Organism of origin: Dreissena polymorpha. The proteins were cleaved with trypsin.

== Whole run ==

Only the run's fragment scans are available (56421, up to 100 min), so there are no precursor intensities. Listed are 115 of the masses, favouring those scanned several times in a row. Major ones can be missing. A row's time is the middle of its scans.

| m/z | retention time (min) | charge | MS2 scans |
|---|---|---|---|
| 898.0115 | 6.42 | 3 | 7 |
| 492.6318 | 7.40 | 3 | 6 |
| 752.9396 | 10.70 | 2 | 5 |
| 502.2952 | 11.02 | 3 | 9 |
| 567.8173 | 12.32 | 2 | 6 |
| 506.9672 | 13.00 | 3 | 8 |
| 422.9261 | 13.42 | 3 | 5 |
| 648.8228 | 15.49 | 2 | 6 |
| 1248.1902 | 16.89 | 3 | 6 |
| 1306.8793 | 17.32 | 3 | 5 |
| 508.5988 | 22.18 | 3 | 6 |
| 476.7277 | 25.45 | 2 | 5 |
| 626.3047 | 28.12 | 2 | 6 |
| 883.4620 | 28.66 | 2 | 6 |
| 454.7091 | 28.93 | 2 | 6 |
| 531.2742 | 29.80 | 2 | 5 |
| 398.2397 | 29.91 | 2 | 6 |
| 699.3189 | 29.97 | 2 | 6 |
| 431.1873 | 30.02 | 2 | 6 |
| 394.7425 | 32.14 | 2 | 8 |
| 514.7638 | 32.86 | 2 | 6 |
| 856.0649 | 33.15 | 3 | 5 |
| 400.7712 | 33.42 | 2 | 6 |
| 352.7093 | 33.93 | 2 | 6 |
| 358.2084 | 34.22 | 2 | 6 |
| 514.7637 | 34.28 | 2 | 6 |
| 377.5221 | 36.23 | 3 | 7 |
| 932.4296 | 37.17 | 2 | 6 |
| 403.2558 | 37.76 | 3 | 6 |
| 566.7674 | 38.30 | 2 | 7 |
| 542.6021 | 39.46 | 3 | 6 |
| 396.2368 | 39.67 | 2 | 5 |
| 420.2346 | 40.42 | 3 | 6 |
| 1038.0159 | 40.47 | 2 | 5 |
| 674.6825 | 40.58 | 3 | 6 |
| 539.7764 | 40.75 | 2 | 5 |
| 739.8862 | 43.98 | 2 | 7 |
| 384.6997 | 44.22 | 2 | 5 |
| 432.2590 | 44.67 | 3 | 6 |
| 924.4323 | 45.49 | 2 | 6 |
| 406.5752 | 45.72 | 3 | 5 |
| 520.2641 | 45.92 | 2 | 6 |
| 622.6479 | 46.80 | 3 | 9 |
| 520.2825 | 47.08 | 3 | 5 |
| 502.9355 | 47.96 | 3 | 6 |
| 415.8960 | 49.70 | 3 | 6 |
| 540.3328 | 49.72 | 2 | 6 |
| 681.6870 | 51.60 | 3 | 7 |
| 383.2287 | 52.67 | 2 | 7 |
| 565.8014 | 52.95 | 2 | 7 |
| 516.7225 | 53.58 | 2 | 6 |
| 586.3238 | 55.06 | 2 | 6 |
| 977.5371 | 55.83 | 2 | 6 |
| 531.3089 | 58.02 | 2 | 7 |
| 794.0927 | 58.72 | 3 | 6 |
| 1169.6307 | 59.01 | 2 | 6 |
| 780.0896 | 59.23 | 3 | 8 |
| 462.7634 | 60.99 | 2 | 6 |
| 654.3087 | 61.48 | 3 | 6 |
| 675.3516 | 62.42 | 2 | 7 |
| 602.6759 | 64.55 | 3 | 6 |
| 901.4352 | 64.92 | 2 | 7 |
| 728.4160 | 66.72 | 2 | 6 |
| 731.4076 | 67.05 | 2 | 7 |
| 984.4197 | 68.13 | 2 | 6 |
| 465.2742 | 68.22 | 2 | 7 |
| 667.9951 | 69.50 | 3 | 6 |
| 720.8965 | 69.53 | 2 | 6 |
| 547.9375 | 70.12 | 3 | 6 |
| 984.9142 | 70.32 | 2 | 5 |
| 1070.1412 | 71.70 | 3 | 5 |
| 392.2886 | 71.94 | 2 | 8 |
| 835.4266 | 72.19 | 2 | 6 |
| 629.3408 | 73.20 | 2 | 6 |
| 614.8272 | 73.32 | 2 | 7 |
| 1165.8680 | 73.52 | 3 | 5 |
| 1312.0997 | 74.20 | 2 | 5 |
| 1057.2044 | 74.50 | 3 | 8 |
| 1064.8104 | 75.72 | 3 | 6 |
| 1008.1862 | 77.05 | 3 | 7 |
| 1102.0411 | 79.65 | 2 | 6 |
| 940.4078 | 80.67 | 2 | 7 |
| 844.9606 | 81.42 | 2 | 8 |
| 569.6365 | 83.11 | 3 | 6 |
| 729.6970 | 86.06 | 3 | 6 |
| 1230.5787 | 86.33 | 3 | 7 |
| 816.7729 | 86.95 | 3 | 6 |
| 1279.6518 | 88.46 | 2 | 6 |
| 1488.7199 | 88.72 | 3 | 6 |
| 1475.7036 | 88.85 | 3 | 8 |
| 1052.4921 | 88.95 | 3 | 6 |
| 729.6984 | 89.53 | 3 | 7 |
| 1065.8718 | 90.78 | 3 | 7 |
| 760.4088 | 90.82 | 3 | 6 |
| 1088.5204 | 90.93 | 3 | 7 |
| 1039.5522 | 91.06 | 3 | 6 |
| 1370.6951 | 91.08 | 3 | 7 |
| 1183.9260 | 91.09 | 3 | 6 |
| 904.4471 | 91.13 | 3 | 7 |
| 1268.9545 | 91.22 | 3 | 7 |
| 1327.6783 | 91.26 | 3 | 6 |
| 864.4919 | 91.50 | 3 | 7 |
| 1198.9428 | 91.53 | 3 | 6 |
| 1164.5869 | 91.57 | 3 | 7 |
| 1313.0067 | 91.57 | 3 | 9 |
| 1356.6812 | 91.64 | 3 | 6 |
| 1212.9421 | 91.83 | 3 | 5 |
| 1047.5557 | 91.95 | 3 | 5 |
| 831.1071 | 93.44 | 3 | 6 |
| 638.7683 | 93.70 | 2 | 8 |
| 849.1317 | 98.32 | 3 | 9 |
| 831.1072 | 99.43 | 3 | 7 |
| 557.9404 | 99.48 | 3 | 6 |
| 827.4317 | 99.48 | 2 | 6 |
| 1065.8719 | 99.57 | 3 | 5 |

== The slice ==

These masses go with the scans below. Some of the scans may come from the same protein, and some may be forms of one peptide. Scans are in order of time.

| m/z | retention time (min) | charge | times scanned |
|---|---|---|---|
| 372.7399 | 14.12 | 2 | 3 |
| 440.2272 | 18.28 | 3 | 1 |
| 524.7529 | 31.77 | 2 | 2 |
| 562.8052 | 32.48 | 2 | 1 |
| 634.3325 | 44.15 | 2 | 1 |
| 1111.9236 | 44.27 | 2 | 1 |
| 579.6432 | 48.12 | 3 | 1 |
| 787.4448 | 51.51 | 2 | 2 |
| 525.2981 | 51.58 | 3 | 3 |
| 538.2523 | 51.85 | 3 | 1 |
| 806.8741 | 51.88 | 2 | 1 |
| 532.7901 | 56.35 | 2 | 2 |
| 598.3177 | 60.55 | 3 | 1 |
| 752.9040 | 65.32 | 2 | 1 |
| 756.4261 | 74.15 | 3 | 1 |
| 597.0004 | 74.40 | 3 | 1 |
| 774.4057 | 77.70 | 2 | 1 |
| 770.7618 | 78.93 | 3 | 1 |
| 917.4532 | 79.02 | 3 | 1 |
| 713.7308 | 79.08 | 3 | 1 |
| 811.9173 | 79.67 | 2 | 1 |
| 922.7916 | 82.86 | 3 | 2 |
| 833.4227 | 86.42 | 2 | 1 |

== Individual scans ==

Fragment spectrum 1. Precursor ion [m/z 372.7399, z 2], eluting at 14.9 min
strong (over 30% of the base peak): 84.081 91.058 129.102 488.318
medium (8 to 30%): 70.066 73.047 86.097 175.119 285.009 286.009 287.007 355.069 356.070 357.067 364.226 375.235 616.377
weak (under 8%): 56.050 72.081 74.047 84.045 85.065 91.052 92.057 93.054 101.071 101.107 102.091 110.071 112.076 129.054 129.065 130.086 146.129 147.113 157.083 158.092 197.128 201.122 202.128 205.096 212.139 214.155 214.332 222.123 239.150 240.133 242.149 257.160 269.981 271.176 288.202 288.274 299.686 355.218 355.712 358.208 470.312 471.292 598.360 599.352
Explained peaks: imm(K-NH3) = 84.081 | y4 = 488.318 | y6 = 616.377 | y1 = 175.119 | y3 = 375.235 | imm(L/I) = 86.097 | precursor-NH3 2+ = 364.226 | b3-NH3 = 240.133 | y6-NH3 = 599.352 | b3-H2O = 239.150 | a1 = 101.107 | y6-H2O 2+ = 299.686 | y3-NH3 = 358.208 | y2-NH3 = 271.176 | y1-NH3 = 158.092 | y2 = 288.202 | int(AGI) = 242.149 | y4-H2O = 470.312 | b3 = 257.160 | y4-NH3 = 471.292
Match: KAGISIR - 85%

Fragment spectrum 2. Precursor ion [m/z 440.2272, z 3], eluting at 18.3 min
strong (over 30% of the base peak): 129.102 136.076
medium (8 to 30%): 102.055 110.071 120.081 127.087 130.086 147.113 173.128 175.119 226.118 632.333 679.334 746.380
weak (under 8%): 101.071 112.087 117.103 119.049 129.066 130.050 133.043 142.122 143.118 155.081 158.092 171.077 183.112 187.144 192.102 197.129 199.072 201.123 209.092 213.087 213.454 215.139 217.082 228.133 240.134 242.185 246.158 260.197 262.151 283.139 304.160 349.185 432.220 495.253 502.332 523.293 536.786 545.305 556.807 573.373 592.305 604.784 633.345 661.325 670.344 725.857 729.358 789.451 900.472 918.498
Explained peaks: y1 = 175.119 | imm(E) = 102.055 | y6 = 746.380 | y5 = 632.333 | y3 = 432.220 | imm(Q) = 101.071 | a2 = 187.144 | y2 = 304.160 | b2 = 215.139 | b2-H2O = 197.129 | y6-NH3 = 729.358 | imm(R-NH3) = 112.087 | y8 2+ = 495.253 | y4 = 545.305 | y1-NH3 = 158.092
Match: LTDDKNSLQER - 90%

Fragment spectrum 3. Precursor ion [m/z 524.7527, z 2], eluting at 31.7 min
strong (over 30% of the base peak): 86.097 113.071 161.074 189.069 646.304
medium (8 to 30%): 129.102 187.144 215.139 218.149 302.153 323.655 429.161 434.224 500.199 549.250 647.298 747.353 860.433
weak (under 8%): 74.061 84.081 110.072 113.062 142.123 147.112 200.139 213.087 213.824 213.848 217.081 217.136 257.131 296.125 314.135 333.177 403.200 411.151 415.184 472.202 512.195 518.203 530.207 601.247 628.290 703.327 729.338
Explained peaks: imm(L/I) = 86.097 | y6 = 646.304 | a2 = 161.074 | b2 = 189.069 | y7 = 747.353 | y2 = 218.149 | int(PDTD) = 429.161 | int(IT) = 215.139 | y4 = 434.224 | int(IT-CO) = 187.144 | y6 2+ = 323.655 | y1-H2O = 129.102 | y8 = 860.433 | y5 = 549.250 | b3 = 302.153 | int(PDTDA) = 500.199 | y3 = 333.177 | int(TPD) = 314.135 | y1 = 147.112 | imm(K-NH3) = 84.081 | int(PD) = 213.087 | y6-H2O = 628.290 | b4 = 403.200 | y7-H2O = 729.338 | int(TPD-H2O) = 296.125 | int(DT) = 217.081 | y2-H2O = 200.139 | int(TPDT) = 415.184 | imm(T) = 74.061
Match: GMITPDTDAK - 99%

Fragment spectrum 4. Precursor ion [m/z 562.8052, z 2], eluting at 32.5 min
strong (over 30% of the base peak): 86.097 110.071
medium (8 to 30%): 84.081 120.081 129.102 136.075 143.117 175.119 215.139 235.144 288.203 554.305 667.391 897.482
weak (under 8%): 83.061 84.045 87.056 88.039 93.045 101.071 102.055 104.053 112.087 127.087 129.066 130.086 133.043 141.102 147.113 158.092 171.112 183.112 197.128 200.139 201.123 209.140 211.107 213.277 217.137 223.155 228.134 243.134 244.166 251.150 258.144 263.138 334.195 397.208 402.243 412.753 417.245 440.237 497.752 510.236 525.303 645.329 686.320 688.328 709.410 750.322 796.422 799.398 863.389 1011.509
Explained peaks: imm(H) = 110.071 | imm(L/I) = 86.097 | y1 = 175.119 | y4 = 554.305 | y7 = 897.482 | y5 = 667.391 | y2 = 288.203 | int(EL-CO) = 215.139 | b2 = 228.134 | y6 = 796.422 | imm(E) = 102.055 | int(LH) = 251.150 | imm(E-H2O) = 84.045 | int(EL) = 243.134 | y3 = 417.245 | imm(N) = 87.056 | y5 2+ = 334.195 | int(LH-CO) = 223.155 | y8-NH3 2+ = 497.752 | imm(R-NH3) = 112.087 | y8 = 1011.509 | b2-NH3 = 211.107 | y7-H2O 2+ = 440.237 | y1-NH3 = 158.092 | a2 = 200.139
Match: LNTELHELR - 99%

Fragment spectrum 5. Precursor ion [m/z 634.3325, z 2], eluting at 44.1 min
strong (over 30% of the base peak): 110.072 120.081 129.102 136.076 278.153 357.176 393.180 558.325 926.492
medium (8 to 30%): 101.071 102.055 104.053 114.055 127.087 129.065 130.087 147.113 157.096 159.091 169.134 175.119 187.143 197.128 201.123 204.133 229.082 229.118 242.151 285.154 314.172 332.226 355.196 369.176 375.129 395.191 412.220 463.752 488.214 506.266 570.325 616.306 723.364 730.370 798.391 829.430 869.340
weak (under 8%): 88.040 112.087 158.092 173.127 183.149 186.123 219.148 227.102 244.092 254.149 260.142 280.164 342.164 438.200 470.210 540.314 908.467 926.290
Explained peaks: y1-H2O = 129.102 | y9 = 926.492 | y5 = 558.325 | y7-NH3 2+ = 357.176 | y1 = 147.113 | y9 2+ = 463.752 | y7 = 730.370 | b2 = 229.082 | int(PEKG) = 412.220 | a3 = 314.172 | int(PVGD) = 369.176 | y1-NH3 = 130.087 | int(PEK) = 355.196 | y8 = 829.430 | y2 = 204.133 | imm(E) = 102.055 | y3 = 332.226 | b1 = 114.055 | imm(D) = 88.040 | y2-H2O = 186.123 | b3 = 342.164 | y5-H2O = 540.314 | int(PVG) = 254.149
Match: (ac)-ADIPVGDPEKGK - 99%

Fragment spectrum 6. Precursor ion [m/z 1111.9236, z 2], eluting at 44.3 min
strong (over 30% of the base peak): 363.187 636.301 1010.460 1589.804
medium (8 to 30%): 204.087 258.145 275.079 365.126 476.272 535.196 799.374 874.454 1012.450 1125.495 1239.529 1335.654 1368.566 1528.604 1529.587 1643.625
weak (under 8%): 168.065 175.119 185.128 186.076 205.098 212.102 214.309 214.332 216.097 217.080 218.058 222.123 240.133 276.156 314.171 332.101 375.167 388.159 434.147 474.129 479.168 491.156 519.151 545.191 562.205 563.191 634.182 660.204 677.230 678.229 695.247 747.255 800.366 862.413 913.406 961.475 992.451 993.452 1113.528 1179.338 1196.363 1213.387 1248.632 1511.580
Explained peaks: y8 = 1010.460 | y5 = 636.301 | y3 = 363.187 | y4 = 476.272 | y9 = 1125.495 | b3 = 365.126 | y6 = 799.374 | y10 = 1239.529 | y12 = 1528.604 | int(PNYC(cam)) = 535.196 | int(C(cam)N) = 275.079 | y13 = 1643.625 | y11 = 1368.566 | y2-H2O = 258.145 | b10 = 1213.387 | int(C(cam)NTD) = 491.156 | b6 = 695.247 | int(NT) = 216.097 | b10-NH3 = 1196.363 | int(PNY) = 375.167 | b5-H2O = 562.205 | y8-H2O isotope = 993.452 | y7 = 913.406 | int(PN) = 212.102 | b4 = 479.168 | b5-NH3 = 563.191 | y12-NH3 = 1511.580 | y8-H2O = 992.451 | int(GC(cam)N) = 332.101 | y2 = 276.156 | int(GC(cam)) = 218.058 | b2 = 205.098 | int(DC(cam)EN) = 519.151 | b6-H2O = 677.230 | int(TD) = 217.080
Match: FGC(cam)NTDC(cam)ENDPNYC(cam)LSEK - 99%

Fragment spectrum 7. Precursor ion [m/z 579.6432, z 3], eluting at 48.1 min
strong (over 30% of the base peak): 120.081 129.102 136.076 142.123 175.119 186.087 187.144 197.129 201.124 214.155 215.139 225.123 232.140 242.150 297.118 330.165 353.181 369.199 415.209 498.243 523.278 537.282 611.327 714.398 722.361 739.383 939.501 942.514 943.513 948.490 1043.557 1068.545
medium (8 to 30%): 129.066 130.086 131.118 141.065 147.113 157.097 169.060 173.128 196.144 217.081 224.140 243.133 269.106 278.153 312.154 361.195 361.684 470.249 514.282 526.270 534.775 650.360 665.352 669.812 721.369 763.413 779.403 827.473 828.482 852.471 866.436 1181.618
Explained peaks: y6 = 739.383 | y5 = 611.327 | y8 = 939.501 | y3 = 369.199 | y4 = 498.243 | a2 = 214.155 | int(LE-CO) = 215.139 | int(QG) = 186.087 | y1 = 175.119 | y9 = 1068.545 | int(LES) = 330.165 | b2 = 242.150 | b3-NH3 = 353.181 | y6-NH3 = 722.361 | y2 = 232.140 | int(SL) = 201.124 | b5-H2O = 537.282 | b2-NH3 = 225.123 | int(LES-H2O) = 312.154 | y7 = 852.471 | y10 = 1181.618 | y6-H2O 2+ = 361.195 | b7-H2O = 779.403 | y6-H2O = 721.369 | int(SL-CO) = 173.128 | b8-H2O = 866.436 | int(ES) = 217.081 | y9 2+ = 534.775 | b6-H2O = 650.360 | int(LE) = 243.133 | y6-NH3 2+ = 361.684 | b2-H2O = 224.140 | y8 2+ = 470.249
Match: QLQGQLESLQLEHGR selected as M+1 - 99%

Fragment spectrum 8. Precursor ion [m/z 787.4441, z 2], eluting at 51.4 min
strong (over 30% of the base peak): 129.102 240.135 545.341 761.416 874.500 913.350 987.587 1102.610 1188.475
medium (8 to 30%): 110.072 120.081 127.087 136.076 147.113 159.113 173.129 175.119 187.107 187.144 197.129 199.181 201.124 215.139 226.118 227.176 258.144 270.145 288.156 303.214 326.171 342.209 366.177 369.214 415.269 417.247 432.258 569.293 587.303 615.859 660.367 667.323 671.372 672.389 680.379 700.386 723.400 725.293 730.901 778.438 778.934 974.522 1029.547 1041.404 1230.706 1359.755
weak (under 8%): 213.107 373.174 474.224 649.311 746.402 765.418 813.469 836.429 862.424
Explained peaks: y4 = 545.341 | y9 = 1102.610 | y1-H2O = 129.102 | y7 = 874.500 | y6 = 761.416 | y8 = 987.587 | b2-H2O = 197.129 | b5 = 587.303 | y12 2+ = 730.901 | y11 2+ = 680.379 | b6 = 700.386 | precursor-NH3 2+ = 778.934 | y10 2+ = 615.859 | y10 = 1230.706 | y5 = 660.367 | precursor-H2O 2+ = 778.438 | b5-H2O = 569.293 | b3-H2O = 326.171 | int(LL-CO) = 199.181 | b9 = 1029.547 | y2-H2O = 258.144 | b2 = 215.139 | y11 = 1359.755 | int(LL) = 227.176 | y3 = 432.258 | y11-H2O 2+ = 671.372 | y1 = 147.113 | a6 = 672.389 | a2 = 187.144 | b7 = 813.469 | int(EKD) = 373.174
Match: LTEKDLLTDIREK - 99%

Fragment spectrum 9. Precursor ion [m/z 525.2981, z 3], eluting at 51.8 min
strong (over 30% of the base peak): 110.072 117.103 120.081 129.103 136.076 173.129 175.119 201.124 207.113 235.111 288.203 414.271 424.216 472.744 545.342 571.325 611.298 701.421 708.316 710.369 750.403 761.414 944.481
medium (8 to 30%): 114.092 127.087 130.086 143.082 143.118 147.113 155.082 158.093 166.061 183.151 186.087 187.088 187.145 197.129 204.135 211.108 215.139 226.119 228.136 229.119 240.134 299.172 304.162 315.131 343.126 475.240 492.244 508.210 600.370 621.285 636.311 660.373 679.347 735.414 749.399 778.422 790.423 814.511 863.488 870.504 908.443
Same neutral mass as scan 8, in a different charge state and at about the same time. Shared peaks include scan 8's b2, y1, y4, y5 and y6.
Explained peaks: y1-H2O = 129.103 | y4 = 545.342 | y6 = 761.414 | y1 = 147.113 | a2 = 187.145 | y5 = 660.373 | b2 = 215.139 | y1-NH3 = 130.086 | b2-H2O = 197.129
Match: LTEKDLLTDIREK - 90%

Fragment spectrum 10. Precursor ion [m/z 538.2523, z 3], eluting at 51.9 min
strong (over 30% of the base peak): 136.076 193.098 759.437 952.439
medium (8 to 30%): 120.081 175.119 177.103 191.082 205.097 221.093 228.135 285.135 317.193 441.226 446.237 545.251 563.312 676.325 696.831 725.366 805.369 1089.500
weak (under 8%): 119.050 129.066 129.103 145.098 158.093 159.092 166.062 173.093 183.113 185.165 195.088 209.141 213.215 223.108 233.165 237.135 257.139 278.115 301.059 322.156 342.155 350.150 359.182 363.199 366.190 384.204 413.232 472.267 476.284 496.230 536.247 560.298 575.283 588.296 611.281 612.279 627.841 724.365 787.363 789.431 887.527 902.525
Explained peaks: imm(Y) = 136.076 | a2 = 193.098 | y8 = 952.439 | y9 2+ = 545.251 | y7 = 805.369 | imm(F) = 120.081 | y9 = 1089.500 | y1 = 175.119 | y6 = 676.325 | b2 = 221.093 | int(GF-CO) = 177.103 | y4 = 446.237 | y12 2+ = 696.831 | int(GF) = 205.097 | int(HF) = 285.135 | y3 = 317.193 | int(GFVH) = 441.226 | int(VH) = 237.135 | b6-H2O 2+ = 322.156 | y5 = 575.283 | int(HF-CO) = 257.139 | y7-H2O = 787.363 | y1-NH3 = 158.093 | y9-H2O 2+ = 536.247 | int(FVH) = 384.204 | int(VH-CO) = 209.141 | b3 = 278.115
Match: GYGFVHFETEEAAR - 99%

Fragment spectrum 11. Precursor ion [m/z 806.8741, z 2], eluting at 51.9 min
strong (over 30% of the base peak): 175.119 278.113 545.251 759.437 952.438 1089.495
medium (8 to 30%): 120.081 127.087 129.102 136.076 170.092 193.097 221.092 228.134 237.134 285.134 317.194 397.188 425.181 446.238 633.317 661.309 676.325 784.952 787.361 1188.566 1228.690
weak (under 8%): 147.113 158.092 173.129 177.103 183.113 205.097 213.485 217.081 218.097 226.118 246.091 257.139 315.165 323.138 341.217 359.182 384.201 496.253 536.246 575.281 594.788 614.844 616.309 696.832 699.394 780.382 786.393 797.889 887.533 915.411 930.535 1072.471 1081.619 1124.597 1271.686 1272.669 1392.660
The same neutral mass as scan 10, at another charge and at about the same time. The peaks in common include that scan's y3, y4, y5, y6, y8, y9, y9 2+ and y12 2+.
Explained peaks: y9 = 1089.495 | y8 = 952.438 | y9 2+ = 545.251 | b3 = 278.113 | y1 = 175.119 | imm(F) = 120.081 | a4 = 397.188 | y10 = 1188.566 | y6 = 676.325 | a2 = 193.097 | b2 = 221.092 | imm(Y) = 136.076 | b6 = 661.309 | a6 = 633.317 | int(HF) = 285.134 | y3 = 317.194 | int(VH) = 237.134 | b4 = 425.181 | y4 = 446.238 | y7-H2O = 787.361 | int(HF-CO) = 257.139 | y10 2+ = 594.788 | y12 2+ = 696.832 | y12 = 1392.660 | int(GF-CO) = 177.103 | y1-NH3 = 158.092 | y5 = 575.281 | int(GF) = 205.097 | y9-H2O 2+ = 536.246 | y9-NH3 = 1072.471 | int(FVH) = 384.201
Match: GYGFVHFETEEAAR - 99%

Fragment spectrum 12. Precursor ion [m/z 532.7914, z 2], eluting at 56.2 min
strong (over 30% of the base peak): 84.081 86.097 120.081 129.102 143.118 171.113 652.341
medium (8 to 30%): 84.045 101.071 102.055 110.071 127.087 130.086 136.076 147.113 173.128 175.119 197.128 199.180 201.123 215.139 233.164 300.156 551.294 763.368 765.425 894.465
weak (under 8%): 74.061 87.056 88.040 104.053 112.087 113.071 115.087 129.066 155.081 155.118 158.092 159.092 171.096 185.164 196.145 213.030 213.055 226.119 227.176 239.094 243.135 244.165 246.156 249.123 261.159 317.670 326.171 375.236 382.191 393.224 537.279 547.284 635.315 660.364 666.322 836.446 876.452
Explained peaks: imm(L/I) = 86.097 | a2 = 143.118 | imm(F) = 120.081 | y6 = 652.341 | b2 = 171.113 | y5 = 551.294 | y7 = 765.425 | y1 = 175.119 | b3 = 300.156 | imm(E) = 102.055 | y8 = 894.465 | imm(E-H2O) = 84.045 | int(IT) = 215.139 | int(IT-H2O) = 197.128 | imm(T) = 74.061 | y1-NH3 = 158.092 | y3 = 393.224 | int(LE) = 243.135 | y8-H2O = 876.452 | y6-H2O 2+ = 317.670 | imm(R-NH3) = 112.087 | y2 = 246.156 | y6-NH3 = 635.315 | int(TF) = 249.123
Match: GLEITGTFAR - 99%

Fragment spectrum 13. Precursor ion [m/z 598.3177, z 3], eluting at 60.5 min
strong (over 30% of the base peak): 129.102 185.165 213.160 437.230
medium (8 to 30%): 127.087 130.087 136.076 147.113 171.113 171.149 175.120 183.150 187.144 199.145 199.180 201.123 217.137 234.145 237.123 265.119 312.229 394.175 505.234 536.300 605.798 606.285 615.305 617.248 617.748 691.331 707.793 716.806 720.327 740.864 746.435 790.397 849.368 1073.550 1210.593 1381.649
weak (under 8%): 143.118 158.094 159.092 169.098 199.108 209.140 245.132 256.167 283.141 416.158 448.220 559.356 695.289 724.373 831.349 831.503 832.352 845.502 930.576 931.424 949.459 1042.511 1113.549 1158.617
Explained peaks: b3 = 437.230 | y1 = 175.120 | y5 = 505.234 | b4 = 536.300 | y7 = 720.327 | y6 = 606.285 | y8 = 849.368 | b6 = 746.435 | int(IVV) = 312.229 | y8-NH3 = 832.352 | b7 = 845.502 | y9-NH3 = 931.424 | imm(W) = 159.092 | y4 = 448.220 | y8-H2O = 831.349 | y1-NH3 = 158.094
Match: LWHVPIVVENTGSGER - 99%

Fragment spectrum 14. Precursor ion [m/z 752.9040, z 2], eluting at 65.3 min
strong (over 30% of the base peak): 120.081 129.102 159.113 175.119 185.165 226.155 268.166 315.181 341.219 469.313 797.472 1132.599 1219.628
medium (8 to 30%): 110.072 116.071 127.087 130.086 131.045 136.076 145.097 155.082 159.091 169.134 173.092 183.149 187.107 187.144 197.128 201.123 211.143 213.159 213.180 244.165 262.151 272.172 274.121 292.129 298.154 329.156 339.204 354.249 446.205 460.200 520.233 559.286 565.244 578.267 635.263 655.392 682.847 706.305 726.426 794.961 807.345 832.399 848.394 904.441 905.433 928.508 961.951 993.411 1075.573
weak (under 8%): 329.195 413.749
Explained peaks: y2-H2O = 226.155 | imm(F) = 120.081 | y11 = 1219.628 | b3-H2O = 268.166 | y3 = 341.219 | y7 = 797.472 | y10 = 1132.599 | y4 = 469.313 | b2 = 173.092 | y8 = 928.508 | int(SGF) = 292.129 | imm(W) = 159.091 | y6 = 726.426 | y1 = 116.071 | int(KPK) = 354.249 | y9 = 1075.573 | a2 = 145.097 | y2 = 244.165 | b6-H2O = 559.286 | y5 = 655.392 | b2-H2O = 155.082 | b9-H2O = 832.399 | int(MAA) = 274.121 | int(MAAW) = 460.200
Match: ATISGFMAAWKPKP - 99%

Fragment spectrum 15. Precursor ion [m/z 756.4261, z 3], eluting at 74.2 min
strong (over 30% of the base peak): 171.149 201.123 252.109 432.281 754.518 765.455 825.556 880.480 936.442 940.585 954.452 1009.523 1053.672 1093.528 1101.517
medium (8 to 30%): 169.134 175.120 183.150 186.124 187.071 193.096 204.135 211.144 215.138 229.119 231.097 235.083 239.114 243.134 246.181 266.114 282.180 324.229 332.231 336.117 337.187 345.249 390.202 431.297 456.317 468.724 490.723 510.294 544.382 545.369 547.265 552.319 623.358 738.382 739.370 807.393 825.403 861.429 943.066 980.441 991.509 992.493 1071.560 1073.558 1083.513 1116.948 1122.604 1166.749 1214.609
Explained peaks: b9 = 954.452 | y9 = 940.585 | y10 = 1053.672 | y7 = 754.518 | b10 = 1101.517 | int(LD-CO) = 201.123 | y14 2+ = 765.455 | b9-H2O = 936.442 | y8 = 825.556 | b7 = 738.382 | b5 = 552.319 | y4 = 431.297 | y11 = 1166.749 | b8-H2O = 807.393 | y3 = 332.231 | int(LD) = 229.119 | int(GK) = 186.124 | int(TI) = 215.138 | b11 = 1214.609 | b10-H2O = 1083.513 | int(PI) = 211.144 | int(PII) = 324.229 | int(PI-CO) = 183.150 | int(AD) = 187.071 | b9-H2O 2+ = 468.724 | y5 = 544.382 | b6 = 623.358 | b2 = 239.114 | b8 = 825.403 | int(API) = 282.180 | int(EFL) = 390.202
Match: HTTIVADSEFLLDAPIIVGKK - 98%

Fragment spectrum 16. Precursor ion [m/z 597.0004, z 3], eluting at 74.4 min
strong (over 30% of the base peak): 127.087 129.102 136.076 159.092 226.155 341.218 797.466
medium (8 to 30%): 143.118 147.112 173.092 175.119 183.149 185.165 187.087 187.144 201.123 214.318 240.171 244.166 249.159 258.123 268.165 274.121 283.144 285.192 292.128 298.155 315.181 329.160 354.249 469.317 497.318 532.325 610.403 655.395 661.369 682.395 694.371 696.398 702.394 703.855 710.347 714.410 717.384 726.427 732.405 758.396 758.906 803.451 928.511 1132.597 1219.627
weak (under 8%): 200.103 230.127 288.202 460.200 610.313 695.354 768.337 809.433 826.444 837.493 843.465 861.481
Compared with scan 14, this peptide measures about 284.19 Da heavier. Shared peaks include scan 14's y3, y4, y5, y6, y7, y8, y10 and y11.
Explained peaks: y2-H2O = 226.155 | y7 = 797.466 | imm(W) = 159.092 | y3 = 341.218 | b2-NH3 = 268.165 | y6 = 726.427 | b2 = 285.192 | y4 = 469.317 | y5 = 655.395 | y11 = 1219.627 | y8 = 928.511 | y2 = 244.166 | int(KPK) = 354.249 | y13 2+ = 717.384 | y10 = 1132.597 | int(AAW) = 329.160 | int(MAA) = 274.121 | int(SGF) = 292.128 | b7 = 714.410 | b7-H2O = 696.398 | b8-H2O = 843.465 | int(MAAW) = 460.200 | y11 2+ = 610.313 | b8 = 861.481
Match: LK(carb)ATISGFMAAWKPKP - 80%; else (carb)-LKATISGFMAAWKPKP - 5%
These differ only in where the modification sits.

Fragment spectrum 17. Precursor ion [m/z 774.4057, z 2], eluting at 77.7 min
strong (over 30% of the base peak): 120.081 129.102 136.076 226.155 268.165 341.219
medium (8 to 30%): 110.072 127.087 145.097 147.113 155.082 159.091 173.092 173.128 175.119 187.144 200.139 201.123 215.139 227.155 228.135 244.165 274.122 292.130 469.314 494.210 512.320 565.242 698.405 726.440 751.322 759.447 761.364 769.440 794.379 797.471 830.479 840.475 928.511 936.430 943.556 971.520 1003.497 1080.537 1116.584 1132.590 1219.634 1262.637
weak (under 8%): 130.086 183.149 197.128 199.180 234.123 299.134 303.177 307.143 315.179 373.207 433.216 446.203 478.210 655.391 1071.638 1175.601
Against scan 14, this peptide measures about 43.00 Da heavier. The peaks in common include that scan's b2, y2 and y3. Shifted by that mass: that scan's y4 to 512.320, y5 to 698.405, y6 to 769.440, y7 to 840.475, y8 to 971.520.
Explained peaks: y2-H2O = 226.155 | y3 = 341.219 | imm(F) = 120.081 | b3-H2O = 268.165 | b2 = 173.092 | y7 = 840.475 | y4 = 512.320 | imm(W) = 159.091 | b2-H2O = 155.082 | y2 = 244.165 | int(SGF) = 292.130 | y8 = 971.520 | y6 = 769.440 | y5 = 698.405 | b8-H2O = 761.364 | a2 = 145.097 | y11 = 1262.637 | int(MAA) = 274.122 | y10 = 1175.601 | b4 = 373.207
Match: ATISGFMAAWK(carb)PKP - 90%

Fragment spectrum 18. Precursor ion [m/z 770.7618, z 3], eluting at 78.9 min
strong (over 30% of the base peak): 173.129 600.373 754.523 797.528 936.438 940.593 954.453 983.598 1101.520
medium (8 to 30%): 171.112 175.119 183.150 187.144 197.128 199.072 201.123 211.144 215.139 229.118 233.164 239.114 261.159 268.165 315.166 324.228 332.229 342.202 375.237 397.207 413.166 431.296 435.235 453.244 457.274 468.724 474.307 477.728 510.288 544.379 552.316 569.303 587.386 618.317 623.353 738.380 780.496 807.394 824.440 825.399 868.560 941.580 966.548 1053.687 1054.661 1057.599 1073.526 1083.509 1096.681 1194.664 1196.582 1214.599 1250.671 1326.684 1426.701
Against scan 15, the neutral mass is about 43.01 Da heavier. The peaks in common include scan 15's b2, b5, b6, b7, b8, b9, b10 and b11. Moved by the same mass: scan 15's y3 to 375.237, y4 to 474.307, y5 to 587.386, y7 to 797.528, y8 to 868.560.
Explained peaks: b9 = 954.453 | b10 = 1101.520 | y7 = 797.528 | y9 = 983.598 | b9-H2O = 936.438 | b5 = 552.316 | b7 = 738.380 | y4 = 474.307 | b11 = 1214.599 | y3 = 375.237 | int(LD-CO) = 201.123 | int(PI) = 211.144 | int(VA) = 171.112 | y10 = 1096.681 | y8 = 868.560 | y5 = 587.386 | b8-H2O = 807.394 | b9-H2O 2+ = 468.724 | int(PI-CO) = 183.150 | b4 = 453.244 | b8 = 825.399 | b6 = 623.353 | int(PII) = 324.228 | b10-H2O = 1083.509 | y7-NH3 = 780.496 | int(FL-CO) = 233.164 | int(TI) = 215.139 | a10 = 1073.526 | b2 = 239.114 | y9-NH3 = 966.548 | int(LD) = 229.118 | int(LDAP) = 397.207 | int(FL) = 261.159 | int(LLD) = 342.202 | b11-H2O = 1196.582 | b4-H2O = 435.235 | y4-NH3 = 457.274 | b9 2+ = 477.728 | int(TI-CO) = 187.144 | int(TI-H2O) = 197.128
Match: HTTIVADSEFLLDAPIIVGK(carb)K - 90%

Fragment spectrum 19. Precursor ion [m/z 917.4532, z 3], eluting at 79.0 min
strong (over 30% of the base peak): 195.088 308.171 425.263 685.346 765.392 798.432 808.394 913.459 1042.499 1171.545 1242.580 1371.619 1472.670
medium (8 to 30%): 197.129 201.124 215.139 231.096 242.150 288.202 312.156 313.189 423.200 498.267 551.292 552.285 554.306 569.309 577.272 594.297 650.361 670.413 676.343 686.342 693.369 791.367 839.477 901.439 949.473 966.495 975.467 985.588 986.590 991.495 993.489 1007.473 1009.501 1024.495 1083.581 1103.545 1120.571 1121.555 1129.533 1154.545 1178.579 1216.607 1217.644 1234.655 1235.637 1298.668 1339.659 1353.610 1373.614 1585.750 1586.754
Explained peaks: b2 = 195.088 | y13 2+ = 808.394 | b7 = 765.392 | y3 = 425.263 | b3 = 308.171 | y4 = 554.306 | b9 = 949.473 | b6 = 650.361 | y2 = 288.202 | b4 = 423.200 | int(VDP) = 312.156 | b20-H2O 2+ = 1154.545 | b5 = 551.292 | y16 2+ = 993.489 | y14 2+ = 901.439
Match: GHLDKVDPSK(cm)ITEAEEELM(ox)EHIR - 60%; else GHLDKVDP(ox)SK(cm)ITEAEEELMEHIR - 5%
These differ only in where the modification sits.

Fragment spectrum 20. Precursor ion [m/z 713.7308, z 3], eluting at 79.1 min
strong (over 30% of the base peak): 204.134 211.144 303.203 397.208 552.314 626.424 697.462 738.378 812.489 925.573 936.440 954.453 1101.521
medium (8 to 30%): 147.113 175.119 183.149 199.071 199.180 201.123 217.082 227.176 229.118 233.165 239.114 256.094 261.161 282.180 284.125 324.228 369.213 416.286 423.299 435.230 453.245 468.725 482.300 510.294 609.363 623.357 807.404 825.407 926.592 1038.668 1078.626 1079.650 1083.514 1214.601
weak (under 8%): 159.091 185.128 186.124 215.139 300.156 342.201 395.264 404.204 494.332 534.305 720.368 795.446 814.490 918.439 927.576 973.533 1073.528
Relative to scan 15, the neutral mass is about 128.09 Da lighter. Recurring here: scan 15's b2, b5, b6, b7, b8, b9, b10 and b11. Moved by the same mass: scan 15's y4 to 303.203 (y3 here), y5 to 416.286 (y4 here), y7 to 626.424 (y6 here), y8 to 697.462 (y7 here), y9 to 812.489 (y8 here).
Explained peaks: b9 = 954.453 | y8 = 812.489 | b10 = 1101.521 | y9 = 925.573 | y6 = 626.424 | b9-H2O = 936.440 | y2 = 204.134 | b5 = 552.314 | y3 = 303.203 | b7 = 738.378 | y7 = 697.462 | int(PI) = 211.144 | int(LDAP) = 397.208 | int(LL-CO) = 199.180 | y4 = 416.286 | int(PII) = 324.228 | int(PI-CO) = 183.149 | b6 = 623.357 | b8-H2O = 807.404 | b11 = 1214.601 | int(LL) = 227.176 | b8 = 825.407 | b4 = 453.245 | int(DAP) = 284.125 | b2 = 239.114 | b10-H2O = 1083.514 | int(SE-H2O) = 199.071 | b9-H2O 2+ = 468.725 | int(FL-CO) = 233.165 | int(PIIV) = 423.299 | int(LD) = 229.118 | int(FL) = 261.161 | int(API) = 282.180 | y1 = 147.113 | b4-H2O = 435.230 | int(SE) = 217.082 | int(LD-CO) = 201.123 | y2-H2O = 186.124 | b5-H2O = 534.305 | a10 = 1073.528 | int(LLD) = 342.201 | int(LDA) = 300.156 | b8-H2O 2+ = 404.204 | int(TI) = 215.139 | int(APII) = 395.264 | b7-H2O = 720.368
Match: HTTIVADSEFLLDAPIIVGK - 99%

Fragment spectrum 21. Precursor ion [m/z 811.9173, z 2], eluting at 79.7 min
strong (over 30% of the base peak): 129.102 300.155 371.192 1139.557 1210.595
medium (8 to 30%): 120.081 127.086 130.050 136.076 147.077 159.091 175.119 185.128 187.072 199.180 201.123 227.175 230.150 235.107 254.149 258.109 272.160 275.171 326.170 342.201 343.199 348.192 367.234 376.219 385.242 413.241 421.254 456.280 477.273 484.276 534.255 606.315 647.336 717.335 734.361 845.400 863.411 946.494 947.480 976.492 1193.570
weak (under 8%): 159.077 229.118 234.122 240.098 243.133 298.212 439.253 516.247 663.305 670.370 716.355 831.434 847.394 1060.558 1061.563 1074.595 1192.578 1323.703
Explained peaks: b3 = 300.155 | y10 = 1210.595 | y9 = 1139.557 | int(LEQ) = 371.192 | y7 = 863.411 | int(EQ) = 258.109 | y2 = 275.171 | y8 = 976.492 | b4 = 413.241 | imm(Y) = 136.076 | int(TK) = 230.150 | y1 = 147.077 | b5 = 484.276 | int(LI-CO) = 199.180 | a3 = 272.160 | y1-NH3 = 130.050 | y4 = 477.273 | y3 = 376.219 | b2 = 187.072 | int(YLEQ) = 534.255 | y6 = 734.361 | y5 = 606.315 | int(LI) = 227.175 | y7-H2O = 845.400 | int(IAY) = 348.192 | a4 = 385.242 | int(DLI) = 342.201 | y6-NH3 = 717.335 | y10-NH3 = 1193.570 | int(IA) = 185.128 | int(AY) = 235.107 | b6 = 647.336 | a5 = 456.280 | int(DL-CO) = 201.123 | int(LE) = 243.133 | int(EQ-H2O) = 240.098 | int(DL) = 229.118 | y10-H2O = 1192.578 | int(LIA) = 298.212 | a2 = 159.077 | y6-H2O = 716.355
Match: ADLIAYLEQETTKQ - 99%

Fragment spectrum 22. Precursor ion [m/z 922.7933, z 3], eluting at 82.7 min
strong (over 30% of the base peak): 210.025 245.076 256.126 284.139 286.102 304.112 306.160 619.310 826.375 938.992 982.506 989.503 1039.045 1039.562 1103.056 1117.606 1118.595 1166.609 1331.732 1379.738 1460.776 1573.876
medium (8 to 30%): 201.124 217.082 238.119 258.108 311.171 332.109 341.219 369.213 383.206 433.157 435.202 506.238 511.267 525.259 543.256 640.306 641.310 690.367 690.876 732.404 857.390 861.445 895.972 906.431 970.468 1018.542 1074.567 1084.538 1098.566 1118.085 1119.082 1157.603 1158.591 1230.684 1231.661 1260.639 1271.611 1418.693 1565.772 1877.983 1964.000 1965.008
Explained peaks: no ion series assigned
Match: not identified

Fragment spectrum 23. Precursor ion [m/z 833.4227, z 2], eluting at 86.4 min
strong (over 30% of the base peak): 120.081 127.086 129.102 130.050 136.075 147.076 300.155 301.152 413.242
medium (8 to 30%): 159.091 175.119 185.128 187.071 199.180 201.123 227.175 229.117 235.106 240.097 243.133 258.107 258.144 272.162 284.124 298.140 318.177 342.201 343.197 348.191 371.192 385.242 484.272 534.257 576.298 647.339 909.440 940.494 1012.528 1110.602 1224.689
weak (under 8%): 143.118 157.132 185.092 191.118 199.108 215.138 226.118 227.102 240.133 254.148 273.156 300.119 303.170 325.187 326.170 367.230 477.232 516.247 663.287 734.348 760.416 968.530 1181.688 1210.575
Compared with scan 21, the neutral mass is about 43.01 Da heavier. Shared peaks include scan 21's b2, b3, b4, b5, b6 and y1. Moved by the same mass: scan 21's y2 to 318.177.
Explained peaks: b3 = 300.155 | y1 = 147.076 | y1-NH3 = 130.050 | y2-NH3 = 301.152 | imm(Y) = 136.075 | b4 = 413.242 | int(LEQ) = 371.192 | int(YLEQ) = 534.257 | b6 = 647.339 | y2 = 318.177 | int(EQ) = 258.107 | a4 = 385.242 | int(LI-CO) = 199.180 | int(DL-CO) = 201.123 | b5 = 484.272 | int(DLI) = 342.201 | int(LI) = 227.175 | int(IA) = 185.128 | int(DL) = 229.117 | int(LE) = 243.133 | b2 = 187.071 | a3 = 272.162 | int(IAY) = 348.191 | int(AY) = 235.106 | int(EQ-H2O) = 240.097 | int(TK(carb)) = 273.156 | int(IA-CO) = 157.132 | b7 = 760.416 | int(LE-CO) = 215.138 | int(AYLE) = 477.232
Match: ADLIAYLEQETTK(carb)Q - 90%

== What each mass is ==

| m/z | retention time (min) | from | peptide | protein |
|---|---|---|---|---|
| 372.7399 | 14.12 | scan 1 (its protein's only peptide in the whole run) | KAGISIR | ABC transporter domain-containing protein (A0A9D4M6Y1) (rests on one peptide) |
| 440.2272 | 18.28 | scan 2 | LTDDKNSLQER | General vesicular transport factor p115 (A0A9D4M7N3) |
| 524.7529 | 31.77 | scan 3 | GMITPDTDAK | ATP synthase alpha subunit C-terminal domain-containing protein (A0A9D4KHR7) |
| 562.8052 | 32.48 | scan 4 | LNTELHELR | General vesicular transport factor p115 (A0A9D4M7N3) |
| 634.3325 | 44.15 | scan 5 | (ac)-ADIPVGDPEKGK | Cytochrome c domain-containing protein (A0A9D4FHL8) |
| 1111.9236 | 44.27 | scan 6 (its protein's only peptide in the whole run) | FGC(cam)NTDC(cam)ENDPNYC(cam)LSEK | Alpha-galactosidase (A0A9D4QSY0) (rests on one peptide) |
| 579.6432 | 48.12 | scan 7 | QLQGQLESLQLEHGR selected as M+1 | General vesicular transport factor p115 (A0A9D4M7N3) |
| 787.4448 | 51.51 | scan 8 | LTEKDLLTDIREK | ATP synthase alpha subunit C-terminal domain-containing protein (A0A9D4KHR7) |
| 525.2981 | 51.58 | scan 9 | LTEKDLLTDIREK | ATP synthase alpha subunit C-terminal domain-containing protein (A0A9D4KHR7) |
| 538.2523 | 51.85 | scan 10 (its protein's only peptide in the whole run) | GYGFVHFETEEAAR | RRM domain-containing protein (A0A9D4DSM0) (rests on one peptide) |
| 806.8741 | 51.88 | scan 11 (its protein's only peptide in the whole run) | GYGFVHFETEEAAR | RRM domain-containing protein (A0A9D4DSM0) (rests on one peptide) |
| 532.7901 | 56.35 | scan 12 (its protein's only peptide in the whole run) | GLEITGTFAR | Clathrin adaptor alpha/beta/gamma-adaptin appendage Ig-like subdomain domain-containing protein (A0A9D4MXF7) (rests on one peptide) |
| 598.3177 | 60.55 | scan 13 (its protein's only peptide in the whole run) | LWHVPIVVENTGSGER | ATP-dependent Clp protease proteolytic subunit (A0A9D4HBJ1) (rests on one peptide) |
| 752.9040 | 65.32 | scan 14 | ATISGFMAAWKPKP | ATP synthase alpha subunit C-terminal domain-containing protein (A0A9D4KHR7) |
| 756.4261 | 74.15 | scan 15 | HTTIVADSEFLLDAPIIVGKK | Dolichyl-diphosphooligosaccharide--protein glycosyltransferase 48 kDa subunit (A0A9D4GLX7) |
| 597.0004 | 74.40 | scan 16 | LK(carb)ATISGFMAAWKPKP (site uncertain) | ATP synthase alpha subunit C-terminal domain-containing protein (A0A9D4KHR7) |
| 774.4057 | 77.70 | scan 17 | ATISGFMAAWK(carb)PKP | ATP synthase alpha subunit C-terminal domain-containing protein (A0A9D4KHR7) |
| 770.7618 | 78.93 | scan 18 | HTTIVADSEFLLDAPIIVGK(carb)K | Dolichyl-diphosphooligosaccharide--protein glycosyltransferase 48 kDa subunit (A0A9D4GLX7) |
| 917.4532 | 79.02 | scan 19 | GHLDKVDPSK(cm)ITEAEEELM(ox)EHIR (uncertain) | ATP synthase alpha subunit C-terminal domain-containing protein (A0A9D4KHR7), if the peptide is right |
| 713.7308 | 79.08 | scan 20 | HTTIVADSEFLLDAPIIVGK | Dolichyl-diphosphooligosaccharide--protein glycosyltransferase 48 kDa subunit (A0A9D4GLX7) |
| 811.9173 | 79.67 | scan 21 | ADLIAYLEQETTKQ | Cytochrome c domain-containing protein (A0A9D4FHL8) |
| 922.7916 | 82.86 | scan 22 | unassigned | - |
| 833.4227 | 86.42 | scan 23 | ADLIAYLEQETTK(carb)Q | Cytochrome c domain-containing protein (A0A9D4FHL8) |

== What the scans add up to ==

- Scans 2, 4 and 7: 3 peptides of General vesicular transport factor p115 (DPMN_035638, A0A9D4M7N3). These scans cover residues 670-684, 787-795 and 846-856 of its 945 residues.
- Scans 3, 8, 9, 14, 16 and 17: 4 peptides of ATP synthase alpha subunit C-terminal domain-containing protein (DPMN_112918, A0A9D4KHR7). These scans cover residues 39-77 of its 77 residues. Scan 19 may belong here too.
- Scans 5, 21 and 23: 2 peptides of Cytochrome c domain-containing protein (DPMN_149556, A0A9D4FHL8). These scans cover residues 2-13 and 98-111 of its 111 residues.
- Scans 15, 18 and 20: 2 peptides of Dolichyl-diphosphooligosaccharide--protein glycosyltransferase 48 kDa subunit (DPMN_119533, A0A9D4GLX7). These scans cover residues 150-170 of its 437 residues.